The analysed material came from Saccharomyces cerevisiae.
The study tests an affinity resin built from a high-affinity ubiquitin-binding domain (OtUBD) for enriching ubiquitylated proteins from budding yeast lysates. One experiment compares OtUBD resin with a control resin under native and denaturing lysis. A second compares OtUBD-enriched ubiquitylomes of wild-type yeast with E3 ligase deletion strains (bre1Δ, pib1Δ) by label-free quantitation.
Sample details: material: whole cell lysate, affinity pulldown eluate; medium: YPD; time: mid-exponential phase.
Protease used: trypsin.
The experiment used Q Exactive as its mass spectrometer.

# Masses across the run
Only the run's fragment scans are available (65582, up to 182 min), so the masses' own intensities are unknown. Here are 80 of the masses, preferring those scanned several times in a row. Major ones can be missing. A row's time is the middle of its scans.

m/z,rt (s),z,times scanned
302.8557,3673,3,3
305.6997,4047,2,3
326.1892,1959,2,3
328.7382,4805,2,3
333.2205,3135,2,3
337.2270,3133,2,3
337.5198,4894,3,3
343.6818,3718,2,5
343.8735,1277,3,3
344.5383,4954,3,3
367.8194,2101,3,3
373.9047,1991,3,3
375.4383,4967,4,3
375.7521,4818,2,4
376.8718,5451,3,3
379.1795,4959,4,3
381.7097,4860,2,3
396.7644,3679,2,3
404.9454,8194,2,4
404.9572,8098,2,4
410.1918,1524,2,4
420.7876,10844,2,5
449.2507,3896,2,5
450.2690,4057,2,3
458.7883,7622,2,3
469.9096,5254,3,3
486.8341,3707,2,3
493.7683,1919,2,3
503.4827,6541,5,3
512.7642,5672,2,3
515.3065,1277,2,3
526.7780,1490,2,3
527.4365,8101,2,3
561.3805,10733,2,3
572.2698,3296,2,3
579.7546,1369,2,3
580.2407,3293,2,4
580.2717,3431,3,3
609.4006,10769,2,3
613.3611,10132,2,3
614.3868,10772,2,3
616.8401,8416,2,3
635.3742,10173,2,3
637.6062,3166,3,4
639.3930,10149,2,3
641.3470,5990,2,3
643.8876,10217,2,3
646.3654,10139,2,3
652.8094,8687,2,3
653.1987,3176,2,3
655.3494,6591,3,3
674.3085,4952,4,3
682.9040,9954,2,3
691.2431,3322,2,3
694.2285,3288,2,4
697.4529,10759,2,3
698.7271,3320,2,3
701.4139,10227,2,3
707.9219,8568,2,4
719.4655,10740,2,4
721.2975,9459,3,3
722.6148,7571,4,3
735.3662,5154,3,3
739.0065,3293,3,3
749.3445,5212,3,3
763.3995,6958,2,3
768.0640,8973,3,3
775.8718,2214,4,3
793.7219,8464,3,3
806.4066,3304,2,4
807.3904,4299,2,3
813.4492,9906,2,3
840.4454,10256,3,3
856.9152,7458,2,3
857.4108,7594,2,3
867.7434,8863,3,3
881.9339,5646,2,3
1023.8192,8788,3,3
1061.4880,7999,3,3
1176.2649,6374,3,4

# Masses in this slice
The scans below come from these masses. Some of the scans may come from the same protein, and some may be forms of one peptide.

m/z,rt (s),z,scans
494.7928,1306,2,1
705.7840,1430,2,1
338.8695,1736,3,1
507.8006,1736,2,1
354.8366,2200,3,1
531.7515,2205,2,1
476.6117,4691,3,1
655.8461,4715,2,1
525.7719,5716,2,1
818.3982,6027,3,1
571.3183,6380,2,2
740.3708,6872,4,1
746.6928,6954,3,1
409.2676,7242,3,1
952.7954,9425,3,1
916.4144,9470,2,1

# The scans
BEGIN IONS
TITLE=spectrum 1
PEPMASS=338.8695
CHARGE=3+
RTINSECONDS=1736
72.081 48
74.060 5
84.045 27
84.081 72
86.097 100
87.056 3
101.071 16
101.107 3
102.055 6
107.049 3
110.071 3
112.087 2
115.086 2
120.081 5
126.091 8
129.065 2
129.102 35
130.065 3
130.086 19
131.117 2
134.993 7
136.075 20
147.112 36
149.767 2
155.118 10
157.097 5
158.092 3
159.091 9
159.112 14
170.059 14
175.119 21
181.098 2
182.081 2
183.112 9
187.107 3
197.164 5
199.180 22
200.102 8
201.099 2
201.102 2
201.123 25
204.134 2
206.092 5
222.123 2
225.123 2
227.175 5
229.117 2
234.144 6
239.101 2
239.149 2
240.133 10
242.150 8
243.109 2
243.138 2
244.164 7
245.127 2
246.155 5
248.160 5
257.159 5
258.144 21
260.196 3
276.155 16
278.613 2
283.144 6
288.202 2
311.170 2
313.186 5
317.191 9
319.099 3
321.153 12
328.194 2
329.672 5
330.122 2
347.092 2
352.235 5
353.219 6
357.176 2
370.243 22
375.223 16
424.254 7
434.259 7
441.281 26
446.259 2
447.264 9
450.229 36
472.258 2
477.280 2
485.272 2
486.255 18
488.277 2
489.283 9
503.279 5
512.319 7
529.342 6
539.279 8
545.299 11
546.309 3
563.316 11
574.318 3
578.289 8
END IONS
Leading candidate: KQLAAQVEK, probability 99%
Source protein: Processing of GAS1 and ALP protein 2 (PGA2, P53903)
Matched peaks:
72.081  immonium V
74.060  y(1)++
84.045  immonium E-H2O
84.081  immonium K-NH3
86.097  immonium L/I
101.071  immonium Q
101.107  a(1)
102.055  immonium E
120.081  b(2)-H2O++
129.102  y(1)-H2O
130.086  y(1)-NH3
147.112  y(1)
239.149  b(2)-H2O
240.133  b(2)-NH3
243.138  y(4)-H2O++
257.159  b(2)
258.144  y(2)-H2O
276.155  y(2)
313.186  internal QLA
352.235  b(3)-H2O
353.219  b(3)-NH3
357.176  internal QVE
370.243  b(3)
375.223  y(3)
424.254  b(4)-NH3
441.281  b(4)
485.272  y(4)-H2O
486.255  y(4)-NH3
503.279  y(4)
512.319  b(5)
574.318  y(5)

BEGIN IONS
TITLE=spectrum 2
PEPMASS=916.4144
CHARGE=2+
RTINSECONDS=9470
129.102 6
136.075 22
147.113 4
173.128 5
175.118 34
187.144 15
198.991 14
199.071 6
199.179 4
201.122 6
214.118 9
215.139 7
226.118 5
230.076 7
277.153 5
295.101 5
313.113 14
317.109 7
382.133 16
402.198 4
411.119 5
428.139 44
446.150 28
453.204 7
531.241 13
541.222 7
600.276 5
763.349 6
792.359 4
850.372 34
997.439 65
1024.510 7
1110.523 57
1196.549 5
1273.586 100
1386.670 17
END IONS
Leading candidate: ESNDIYIFSYFYDR, probability 99%
Source protein: Guanosine-diphosphatase (GDA1, P32621)
Matched peaks:
136.075  immonium Y
175.118  y(1)
199.071  b(2)-H2O
230.076  internal ND
277.153  internal IY
313.113  b(3)-H2O
317.109  internal SND
428.139  b(4)-H2O
446.150  b(4)
453.204  y(3)
541.222  b(5)-H2O
600.276  y(4)
850.372  y(6)
997.439  y(7)
1110.523  y(8)
1273.586  y(9)
1386.670  y(10)

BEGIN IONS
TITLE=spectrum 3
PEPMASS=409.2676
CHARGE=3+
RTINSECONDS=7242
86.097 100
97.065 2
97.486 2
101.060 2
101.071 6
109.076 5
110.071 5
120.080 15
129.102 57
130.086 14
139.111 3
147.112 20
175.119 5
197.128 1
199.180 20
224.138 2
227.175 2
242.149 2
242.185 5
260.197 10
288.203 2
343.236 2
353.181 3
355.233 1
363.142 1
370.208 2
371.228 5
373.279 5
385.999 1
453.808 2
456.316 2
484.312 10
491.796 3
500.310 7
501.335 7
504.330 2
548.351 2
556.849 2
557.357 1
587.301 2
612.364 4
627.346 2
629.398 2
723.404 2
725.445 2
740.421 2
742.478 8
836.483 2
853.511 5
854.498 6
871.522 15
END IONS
Leading candidate: LLKELQQLIK, probability 99%
Source protein: Ubiquitin-conjugating enzyme E2 7 (UBC7, Q02159)
Matched peaks:
86.097  immonium L/I
101.071  immonium Q
129.102  y(1)-H2O
130.086  y(1)-NH3
147.112  y(1)
199.180  a(2)
227.175  b(2)
242.149  internal LQ
242.185  y(2)-H2O
260.197  y(2)
355.233  internal QLI
370.208  internal LQQ
371.228  internal LKE
373.279  y(3)
456.316  a(4)
484.312  b(4)
491.796  y(8)-NH3++
500.310  y(8)++
501.335  y(4)
556.849  y(9)++
612.364  y(5)-NH3
629.398  y(5)
725.445  b(6)
742.478  y(6)
836.483  b(7)-NH3
853.511  b(7)
854.498  y(7)-NH3
871.522  y(7)

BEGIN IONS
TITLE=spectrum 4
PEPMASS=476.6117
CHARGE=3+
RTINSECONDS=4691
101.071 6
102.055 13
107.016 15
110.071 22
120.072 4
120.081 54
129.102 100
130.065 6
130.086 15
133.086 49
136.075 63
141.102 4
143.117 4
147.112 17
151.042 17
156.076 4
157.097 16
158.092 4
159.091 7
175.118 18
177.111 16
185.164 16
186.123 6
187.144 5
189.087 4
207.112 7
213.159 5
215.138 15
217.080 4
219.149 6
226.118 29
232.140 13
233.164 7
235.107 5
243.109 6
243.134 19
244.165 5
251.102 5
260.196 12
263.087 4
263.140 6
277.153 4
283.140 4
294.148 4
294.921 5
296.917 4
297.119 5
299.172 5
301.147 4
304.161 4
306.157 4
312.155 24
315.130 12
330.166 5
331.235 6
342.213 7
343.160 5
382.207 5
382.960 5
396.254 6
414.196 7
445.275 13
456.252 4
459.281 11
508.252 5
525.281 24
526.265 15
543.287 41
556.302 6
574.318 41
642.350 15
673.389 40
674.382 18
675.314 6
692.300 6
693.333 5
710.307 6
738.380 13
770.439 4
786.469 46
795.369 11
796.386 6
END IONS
Leading candidate: NKVNSVLVENALK, probability 99%
Source protein: Guanosine-diphosphatase (GDA1, P32621)
Matched peaks:
102.055  immonium E
129.102  y(1)-H2O
130.086  y(1)-NH3
147.112  y(1)
226.118  b(2)-NH3
260.196  y(2)
263.140  b(5)-H2O++
283.140  internal VNS-H2O
297.119  internal ENA-H2O
299.172  internal NAL
301.147  internal VNS
315.130  internal ENA
331.235  y(3)
342.213  b(3)
343.160  internal VEN
414.196  internal VENA
445.275  y(4)
456.252  b(4)
525.281  b(5)-H2O
526.265  b(5)-NH3
543.287  b(5)
556.302  y(5)-H2O
574.318  y(5)
642.350  b(6)
673.389  y(6)
786.469  y(7)

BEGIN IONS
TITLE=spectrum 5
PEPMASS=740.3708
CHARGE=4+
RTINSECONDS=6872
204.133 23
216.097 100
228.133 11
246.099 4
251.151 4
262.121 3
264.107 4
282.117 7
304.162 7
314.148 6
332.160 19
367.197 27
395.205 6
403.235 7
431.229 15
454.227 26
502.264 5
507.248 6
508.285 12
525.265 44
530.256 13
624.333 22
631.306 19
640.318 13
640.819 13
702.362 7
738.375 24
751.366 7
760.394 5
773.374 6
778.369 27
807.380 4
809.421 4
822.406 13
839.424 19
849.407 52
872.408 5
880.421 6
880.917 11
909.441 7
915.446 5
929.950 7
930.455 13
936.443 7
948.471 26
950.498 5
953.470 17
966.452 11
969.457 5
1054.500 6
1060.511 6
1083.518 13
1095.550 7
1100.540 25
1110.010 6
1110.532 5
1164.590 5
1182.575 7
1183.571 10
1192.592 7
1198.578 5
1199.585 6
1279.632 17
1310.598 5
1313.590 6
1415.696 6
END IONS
Leading candidate: unassigned

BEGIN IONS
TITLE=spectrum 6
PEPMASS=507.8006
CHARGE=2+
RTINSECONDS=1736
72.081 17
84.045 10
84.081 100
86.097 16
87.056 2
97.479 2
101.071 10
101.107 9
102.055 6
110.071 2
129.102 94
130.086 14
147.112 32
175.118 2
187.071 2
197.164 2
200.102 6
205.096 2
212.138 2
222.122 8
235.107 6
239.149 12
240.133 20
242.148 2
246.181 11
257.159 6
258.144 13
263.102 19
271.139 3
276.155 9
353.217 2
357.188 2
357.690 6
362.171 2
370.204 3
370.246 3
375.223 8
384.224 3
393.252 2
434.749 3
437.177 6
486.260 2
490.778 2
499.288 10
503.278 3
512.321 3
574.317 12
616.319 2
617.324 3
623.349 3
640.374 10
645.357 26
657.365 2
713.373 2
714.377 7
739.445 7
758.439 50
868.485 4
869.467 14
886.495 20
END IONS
Same neutral mass as scan 1, at another charge and at about the same time. Shared peaks include that scan's b(2), b(3), b(5), y(1), y(2), y(3), y(4) and y(5).
Leading candidate: KQLAAQVEK, probability 99%
Source protein: Processing of GAS1 and ALP protein 2 (PGA2, P53903)
Matched peaks:
72.081  immonium V
84.045  immonium E-H2O
84.081  immonium K-NH3
86.097  immonium L/I
101.071  immonium Q
101.107  a(1)
102.055  immonium E
129.102  y(1)-H2O
130.086  y(1)-NH3
147.112  y(1)
200.102  internal AQ
212.138  b(4)-H2O++
239.149  b(2)-H2O
240.133  b(2)-NH3
242.148  internal QL
257.159  b(2)
258.144  y(2)-H2O
271.139  internal AAQ
276.155  y(2)
353.217  b(3)-NH3
370.246  b(3)
375.223  y(3)
384.224  internal QLAA
434.749  b(8)++
486.260  y(4)-NH3
499.288  parent-NH3++
503.278  y(4)
512.321  b(5)
574.317  y(5)
623.349  b(6)-NH3
640.374  b(6)
645.357  y(6)
739.445  b(7)
758.439  y(7)
868.485  b(8)
869.467  y(8)-NH3
886.495  y(8)

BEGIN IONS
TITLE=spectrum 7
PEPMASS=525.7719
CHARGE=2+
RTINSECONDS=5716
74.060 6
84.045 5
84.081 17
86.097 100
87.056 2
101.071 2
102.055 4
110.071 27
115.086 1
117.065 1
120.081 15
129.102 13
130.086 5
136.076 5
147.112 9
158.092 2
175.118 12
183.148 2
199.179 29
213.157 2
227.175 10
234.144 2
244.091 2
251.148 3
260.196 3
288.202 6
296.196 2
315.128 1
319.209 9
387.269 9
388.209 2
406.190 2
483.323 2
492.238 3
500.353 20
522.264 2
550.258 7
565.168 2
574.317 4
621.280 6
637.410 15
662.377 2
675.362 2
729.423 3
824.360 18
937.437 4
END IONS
Leading candidate: LLC(+45.99)TAQDLK, probability 99%
Source protein: Protein FMP42 (FMP42, Q04991)
Matched peaks:
74.060  immonium T
84.045  immonium Q-NH3
84.081  immonium K-NH3
86.097  immonium L/I
101.071  immonium Q
129.102  y(1)-H2O
130.086  y(1)-NH3
147.112  y(1)
199.179  a(2)
227.175  b(2)
244.091  internal QD
260.196  y(2)
315.128  internal AQD
574.317  y(5)
675.362  y(6)
824.360  y(7)
937.437  y(8)

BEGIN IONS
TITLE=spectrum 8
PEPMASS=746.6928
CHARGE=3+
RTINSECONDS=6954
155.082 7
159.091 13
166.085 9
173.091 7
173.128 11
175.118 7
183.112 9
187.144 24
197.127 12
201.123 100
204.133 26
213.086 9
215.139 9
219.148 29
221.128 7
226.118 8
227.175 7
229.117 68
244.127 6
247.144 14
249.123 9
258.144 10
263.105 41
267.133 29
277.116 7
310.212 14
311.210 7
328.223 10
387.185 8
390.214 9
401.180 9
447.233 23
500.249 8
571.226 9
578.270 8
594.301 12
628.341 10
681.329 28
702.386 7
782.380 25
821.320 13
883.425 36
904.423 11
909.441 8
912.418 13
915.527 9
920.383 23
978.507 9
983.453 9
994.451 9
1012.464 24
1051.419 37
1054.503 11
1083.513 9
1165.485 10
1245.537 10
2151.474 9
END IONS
Leading candidate: DLIDKPDDAATAETTSFGWGK, probability 99%
Source protein: Processing of GAS1 and ALP protein 2 (PGA2, P53903)
Matched peaks:
155.082  internal AT-H2O
159.091  immonium W
173.091  internal AT
201.123  a(2)
204.133  y(2)
213.086  internal PD
227.175  internal LI
229.117  b(2)
244.127  internal DK
390.214  y(3)
447.233  y(4)
578.270  b(11)++
594.301  y(5)
681.329  y(6)
782.380  y(7)
883.425  y(8)
912.418  b(8)
983.453  b(9)
994.451  y(9)-H2O
1012.464  y(9)
1054.503  b(10)
1083.513  y(10)

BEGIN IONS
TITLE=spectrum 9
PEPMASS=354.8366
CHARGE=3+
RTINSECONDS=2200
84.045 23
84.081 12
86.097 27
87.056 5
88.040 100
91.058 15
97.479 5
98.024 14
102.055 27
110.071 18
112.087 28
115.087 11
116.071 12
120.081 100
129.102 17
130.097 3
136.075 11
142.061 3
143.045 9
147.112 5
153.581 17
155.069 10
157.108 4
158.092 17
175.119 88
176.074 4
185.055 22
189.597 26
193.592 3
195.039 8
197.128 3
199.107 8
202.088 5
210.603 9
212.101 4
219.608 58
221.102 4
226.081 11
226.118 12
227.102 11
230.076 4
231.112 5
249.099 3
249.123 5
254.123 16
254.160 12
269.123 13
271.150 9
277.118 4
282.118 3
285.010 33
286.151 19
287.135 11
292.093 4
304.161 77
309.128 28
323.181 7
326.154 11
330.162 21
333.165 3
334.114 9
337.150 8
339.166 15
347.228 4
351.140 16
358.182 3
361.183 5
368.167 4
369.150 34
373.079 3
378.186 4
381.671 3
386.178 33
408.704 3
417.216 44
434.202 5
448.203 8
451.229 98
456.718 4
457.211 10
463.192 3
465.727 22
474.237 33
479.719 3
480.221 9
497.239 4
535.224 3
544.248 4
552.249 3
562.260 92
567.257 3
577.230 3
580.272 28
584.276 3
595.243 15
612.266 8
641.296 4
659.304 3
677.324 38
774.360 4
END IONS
Leading candidate: DNRPEFER, probability 99%
Source protein: Ubiquitin-conjugating enzyme E2 7 (UBC7, Q02159)
Matched peaks:
84.045  immonium E-H2O
87.056  immonium N
88.040  a(1)
102.055  immonium E
112.087  immonium R-NH3
120.081  immonium F
157.108  y(1)-H2O
158.092  y(1)-NH3
175.119  y(1)
193.592  b(3)++
199.107  internal PE-CO
226.118  y(3)++
227.102  internal PE
230.076  b(2)
249.123  internal EF-CO
254.160  internal RP
271.150  internal NR
277.118  internal EF
286.151  y(2)-H2O
287.135  y(2)-NH3
304.161  y(2)
330.162  y(5)-H2O++
339.166  y(5)++
358.182  a(3)
368.167  b(3)-H2O
369.150  b(3)-NH3
386.178  b(3)
408.704  y(6)-NH3++
417.216  y(6)++
434.202  y(3)-NH3
451.229  y(3)
465.727  y(7)-NH3++
474.237  y(7)++
562.260  y(4)-H2O
580.272  y(4)
584.276  a(5)
595.243  b(5)-NH3
612.266  b(5)
677.324  y(5)

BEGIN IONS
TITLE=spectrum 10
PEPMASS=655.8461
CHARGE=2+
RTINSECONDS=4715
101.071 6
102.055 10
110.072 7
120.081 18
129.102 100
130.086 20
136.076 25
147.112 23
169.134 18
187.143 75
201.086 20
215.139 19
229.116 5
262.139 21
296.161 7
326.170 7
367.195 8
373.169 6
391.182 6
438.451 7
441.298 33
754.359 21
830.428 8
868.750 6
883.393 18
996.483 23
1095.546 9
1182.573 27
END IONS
Leading candidate: KSVLETYVEDK, probability 99%
Source protein: Protein FMP42 (FMP42, Q04991)
Matched peaks:
102.055  immonium E
129.102  y(1)-H2O
130.086  y(1)-NH3
136.076  immonium Y
147.112  y(1)
262.139  y(2)
373.169  y(3)-H2O
391.182  y(3)
754.359  y(6)
883.393  y(7)
996.483  y(8)
1095.546  y(9)
1182.573  y(10)

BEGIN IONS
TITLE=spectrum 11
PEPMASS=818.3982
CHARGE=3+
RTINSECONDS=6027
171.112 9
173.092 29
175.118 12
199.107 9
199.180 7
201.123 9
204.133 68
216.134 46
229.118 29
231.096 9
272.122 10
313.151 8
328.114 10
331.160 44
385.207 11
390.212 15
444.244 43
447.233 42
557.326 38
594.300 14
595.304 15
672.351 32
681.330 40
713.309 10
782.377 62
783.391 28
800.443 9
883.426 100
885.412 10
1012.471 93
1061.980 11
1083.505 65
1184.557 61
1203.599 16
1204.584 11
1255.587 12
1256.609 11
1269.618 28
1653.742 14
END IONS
Against scan 8, the neutral mass is about 215.12 Da heavier. The peaks in common include scan 8's y(3), y(4), y(5), y(6), y(7), y(8), y(9) and y(10). Shifted by that mass: scan 8's b(2) to 444.244 (b(4) here), b(10) to 1269.618 (b(12) here).
Leading candidate: SKDLIDKPDDAATAETTSFGWGK, probability 99%
Source protein: Processing of GAS1 and ALP protein 2 (PGA2, P53903)
Matched peaks:
173.092  internal AT
199.107  b(2)-NH3
201.123  internal DL-CO
204.133  y(2)
216.134  b(2)
229.118  internal DL
231.096  internal ET
313.151  b(3)-H2O
328.114  internal PDD
331.160  b(3)
390.212  y(3)
444.244  b(4)
447.233  y(4)
557.326  b(5)
594.300  y(5)
672.351  b(6)
681.330  y(6)
782.377  y(7)
800.443  b(7)
883.426  y(8)
1012.471  y(9)
1083.505  y(10)
1184.557  y(11)
1255.587  y(12)
1269.618  b(12)
1653.742  y(16)

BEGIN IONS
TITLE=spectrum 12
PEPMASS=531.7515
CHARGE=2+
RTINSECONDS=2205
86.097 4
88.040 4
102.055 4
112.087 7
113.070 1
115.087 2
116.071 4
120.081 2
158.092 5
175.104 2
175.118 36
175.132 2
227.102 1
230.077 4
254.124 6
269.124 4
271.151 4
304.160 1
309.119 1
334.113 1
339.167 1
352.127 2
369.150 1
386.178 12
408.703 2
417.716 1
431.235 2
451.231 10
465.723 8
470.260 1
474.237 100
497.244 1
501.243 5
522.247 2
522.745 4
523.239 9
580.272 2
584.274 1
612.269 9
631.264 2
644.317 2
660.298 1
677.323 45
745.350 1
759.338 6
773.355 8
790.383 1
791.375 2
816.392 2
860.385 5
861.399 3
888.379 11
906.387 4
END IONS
Same neutral mass as scan 9, in a different charge state and at about the same time. Shared peaks include that scan's b(5), y(1), y(2), y(3), y(4), y(5), y(5)++ and y(7)++.
Leading candidate: DNRPEFER, probability 99%
Source protein: Ubiquitin-conjugating enzyme E2 7 (UBC7, Q02159)
Matched peaks:
88.040  a(1)
102.055  immonium E
112.087  immonium R-NH3
120.081  immonium F
158.092  y(1)-NH3
175.118  y(1)
227.102  internal PE
230.077  b(2)
271.151  internal NR
304.160  y(2)
339.167  y(5)++
369.150  b(3)-NH3
386.178  b(3)
408.703  y(6)-NH3++
451.231  y(3)
465.723  y(7)-NH3++
474.237  y(7)++
497.244  internal NRPE
522.745  parent-H2O++
523.239  parent-NH3++
580.272  y(4)
584.274  a(5)
612.269  b(5)
660.298  y(5)-NH3
677.323  y(5)
759.338  b(6)
816.392  y(6)-NH3
860.385  a(7)
888.379  b(7)

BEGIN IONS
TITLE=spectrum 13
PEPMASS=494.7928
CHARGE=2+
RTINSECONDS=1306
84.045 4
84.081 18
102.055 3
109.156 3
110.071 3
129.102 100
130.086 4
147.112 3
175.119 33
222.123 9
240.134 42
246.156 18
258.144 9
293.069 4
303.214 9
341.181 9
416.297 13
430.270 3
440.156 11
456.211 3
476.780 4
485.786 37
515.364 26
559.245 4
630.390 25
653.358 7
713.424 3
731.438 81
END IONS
Leading candidate: EKTDVIKR, probability 99%
Source protein: Eukaryotic translation initiation factor 3 subunit B (PRT1, P06103)
Matched peaks:
84.045  immonium E-H2O
84.081  immonium K-NH3
102.055  a(1)
175.119  y(1)
240.134  b(2)-H2O
258.144  b(2)
303.214  y(2)
341.181  b(3)-H2O
416.297  y(3)
430.270  y(7)++
456.211  b(4)-H2O
485.786  parent-H2O++
515.364  y(4)
630.390  y(5)
713.424  y(6)-H2O
731.438  y(6)

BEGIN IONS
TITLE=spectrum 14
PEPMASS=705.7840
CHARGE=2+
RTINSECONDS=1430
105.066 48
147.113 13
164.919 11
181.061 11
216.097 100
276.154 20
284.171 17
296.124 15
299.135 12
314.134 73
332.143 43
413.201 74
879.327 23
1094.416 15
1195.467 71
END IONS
Leading candidate: SQTSQTC(+45.99)SEEHK, probability 90%
Source protein: Guanosine-diphosphatase (GDA1, P32621)
Matched peaks:
147.113  y(1)
216.097  b(2)
284.171  y(2)
299.135  b(3)-H2O
879.327  y(7)
1094.416  y(9)
1195.467  y(10)

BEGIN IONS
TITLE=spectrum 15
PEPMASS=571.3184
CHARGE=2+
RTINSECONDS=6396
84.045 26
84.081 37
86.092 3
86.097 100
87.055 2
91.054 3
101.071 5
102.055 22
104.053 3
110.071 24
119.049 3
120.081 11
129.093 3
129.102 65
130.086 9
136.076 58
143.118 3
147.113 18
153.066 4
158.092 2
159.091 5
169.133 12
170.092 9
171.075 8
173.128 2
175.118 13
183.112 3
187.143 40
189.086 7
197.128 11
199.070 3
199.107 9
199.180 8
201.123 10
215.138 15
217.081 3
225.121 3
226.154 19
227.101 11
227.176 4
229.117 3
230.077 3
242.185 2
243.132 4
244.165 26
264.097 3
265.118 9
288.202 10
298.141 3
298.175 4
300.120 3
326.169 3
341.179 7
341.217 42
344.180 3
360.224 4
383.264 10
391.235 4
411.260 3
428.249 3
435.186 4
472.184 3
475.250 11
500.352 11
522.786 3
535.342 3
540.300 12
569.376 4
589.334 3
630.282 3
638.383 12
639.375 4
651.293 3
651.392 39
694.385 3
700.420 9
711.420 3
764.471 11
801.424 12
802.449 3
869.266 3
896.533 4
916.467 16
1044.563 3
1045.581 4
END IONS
Leading candidate: PKDYPLSPPK, probability 99%
Source protein: Ubiquitin-conjugating enzyme E2 7 (UBC7, Q02159)
Matched peaks:
84.081  immonium K-NH3
86.097  immonium L/I
129.102  y(1)-H2O
130.086  y(1)-NH3
136.076  immonium Y
147.113  y(1)
226.154  b(2)
244.165  y(2)
298.175  internal PLS
341.179  b(3)
341.217  y(3)
428.249  y(4)
522.786  y(9)++
638.383  y(6)
801.424  b(7)
916.467  y(8)
1044.563  y(9)

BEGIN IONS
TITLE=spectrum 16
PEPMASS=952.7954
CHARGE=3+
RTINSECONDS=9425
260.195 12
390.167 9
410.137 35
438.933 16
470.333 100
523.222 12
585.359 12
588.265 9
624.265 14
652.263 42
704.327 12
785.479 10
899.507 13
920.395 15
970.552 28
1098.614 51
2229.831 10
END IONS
Leading candidate: FDM(+15.99)LEPGLSSFDTDSVGAANSLDPLLK picked at isotope +1, probability 90%
Source protein: Guanosine-diphosphatase (GDA1, P32621)
Matched peaks:
260.195  y(2)
390.167  internal M(+15.99)LE
410.137  b(3)
470.333  y(4)
523.222  b(4)
585.359  y(5)
588.265  b(5)-CH4SO
624.265  a(5)
652.263  b(5)
785.479  y(7)
899.507  y(8)
970.552  y(9)
1098.614  y(11)

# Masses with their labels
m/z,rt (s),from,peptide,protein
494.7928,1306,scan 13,EKTDVIKR,PRT1
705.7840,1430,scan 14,SQTSQTC(+45.99)SEEHK,GDA1
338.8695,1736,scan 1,KQLAAQVEK,PGA2
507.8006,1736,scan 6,KQLAAQVEK,PGA2
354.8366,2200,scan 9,DNRPEFER,UBC7
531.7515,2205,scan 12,DNRPEFER,UBC7
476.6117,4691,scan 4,NKVNSVLVENALK,GDA1
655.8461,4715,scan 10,KSVLETYVEDK,FMP42
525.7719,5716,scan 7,LLC(+45.99)TAQDLK,FMP42
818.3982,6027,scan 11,SKDLIDKPDDAATAETTSFGWGK,PGA2
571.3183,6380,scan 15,PKDYPLSPPK,UBC7
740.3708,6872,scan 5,unlabelled,-
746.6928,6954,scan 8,DLIDKPDDAATAETTSFGWGK,PGA2
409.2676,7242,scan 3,LLKELQQLIK,UBC7
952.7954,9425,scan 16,FDM(+15.99)LEPGLSSFDTDSVGAANSLDPLLK picked at isotope +1,GDA1
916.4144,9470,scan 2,ESNDIYIFSYFYDR,GDA1

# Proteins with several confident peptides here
- Scans 1, 6, 8 and 11: 3 peptides of Processing of GAS1 and ALP protein 2 (PGA2, P53903). These scans cover residues 48-56 and 66-88 of its 129 residues.
- Scans 2, 4, 14 and 16: 4 peptides of Guanosine-diphosphatase (GDA1, P32621). These scans cover residues 81-92, 125-151, 298-310 and 399-412 of its 518 residues.
- Scans 3, 9, 12 and 15: 3 peptides of Ubiquitin-conjugating enzyme E2 7 (UBC7, Q02159). These scans cover residues 9-18, 61-70 and 146-153 of its 165 residues.
- Scans 7 and 10: 2 peptides of Protein FMP42 (FMP42, Q04991). These scans cover residues 54-62 and 268-278 of its 504 residues.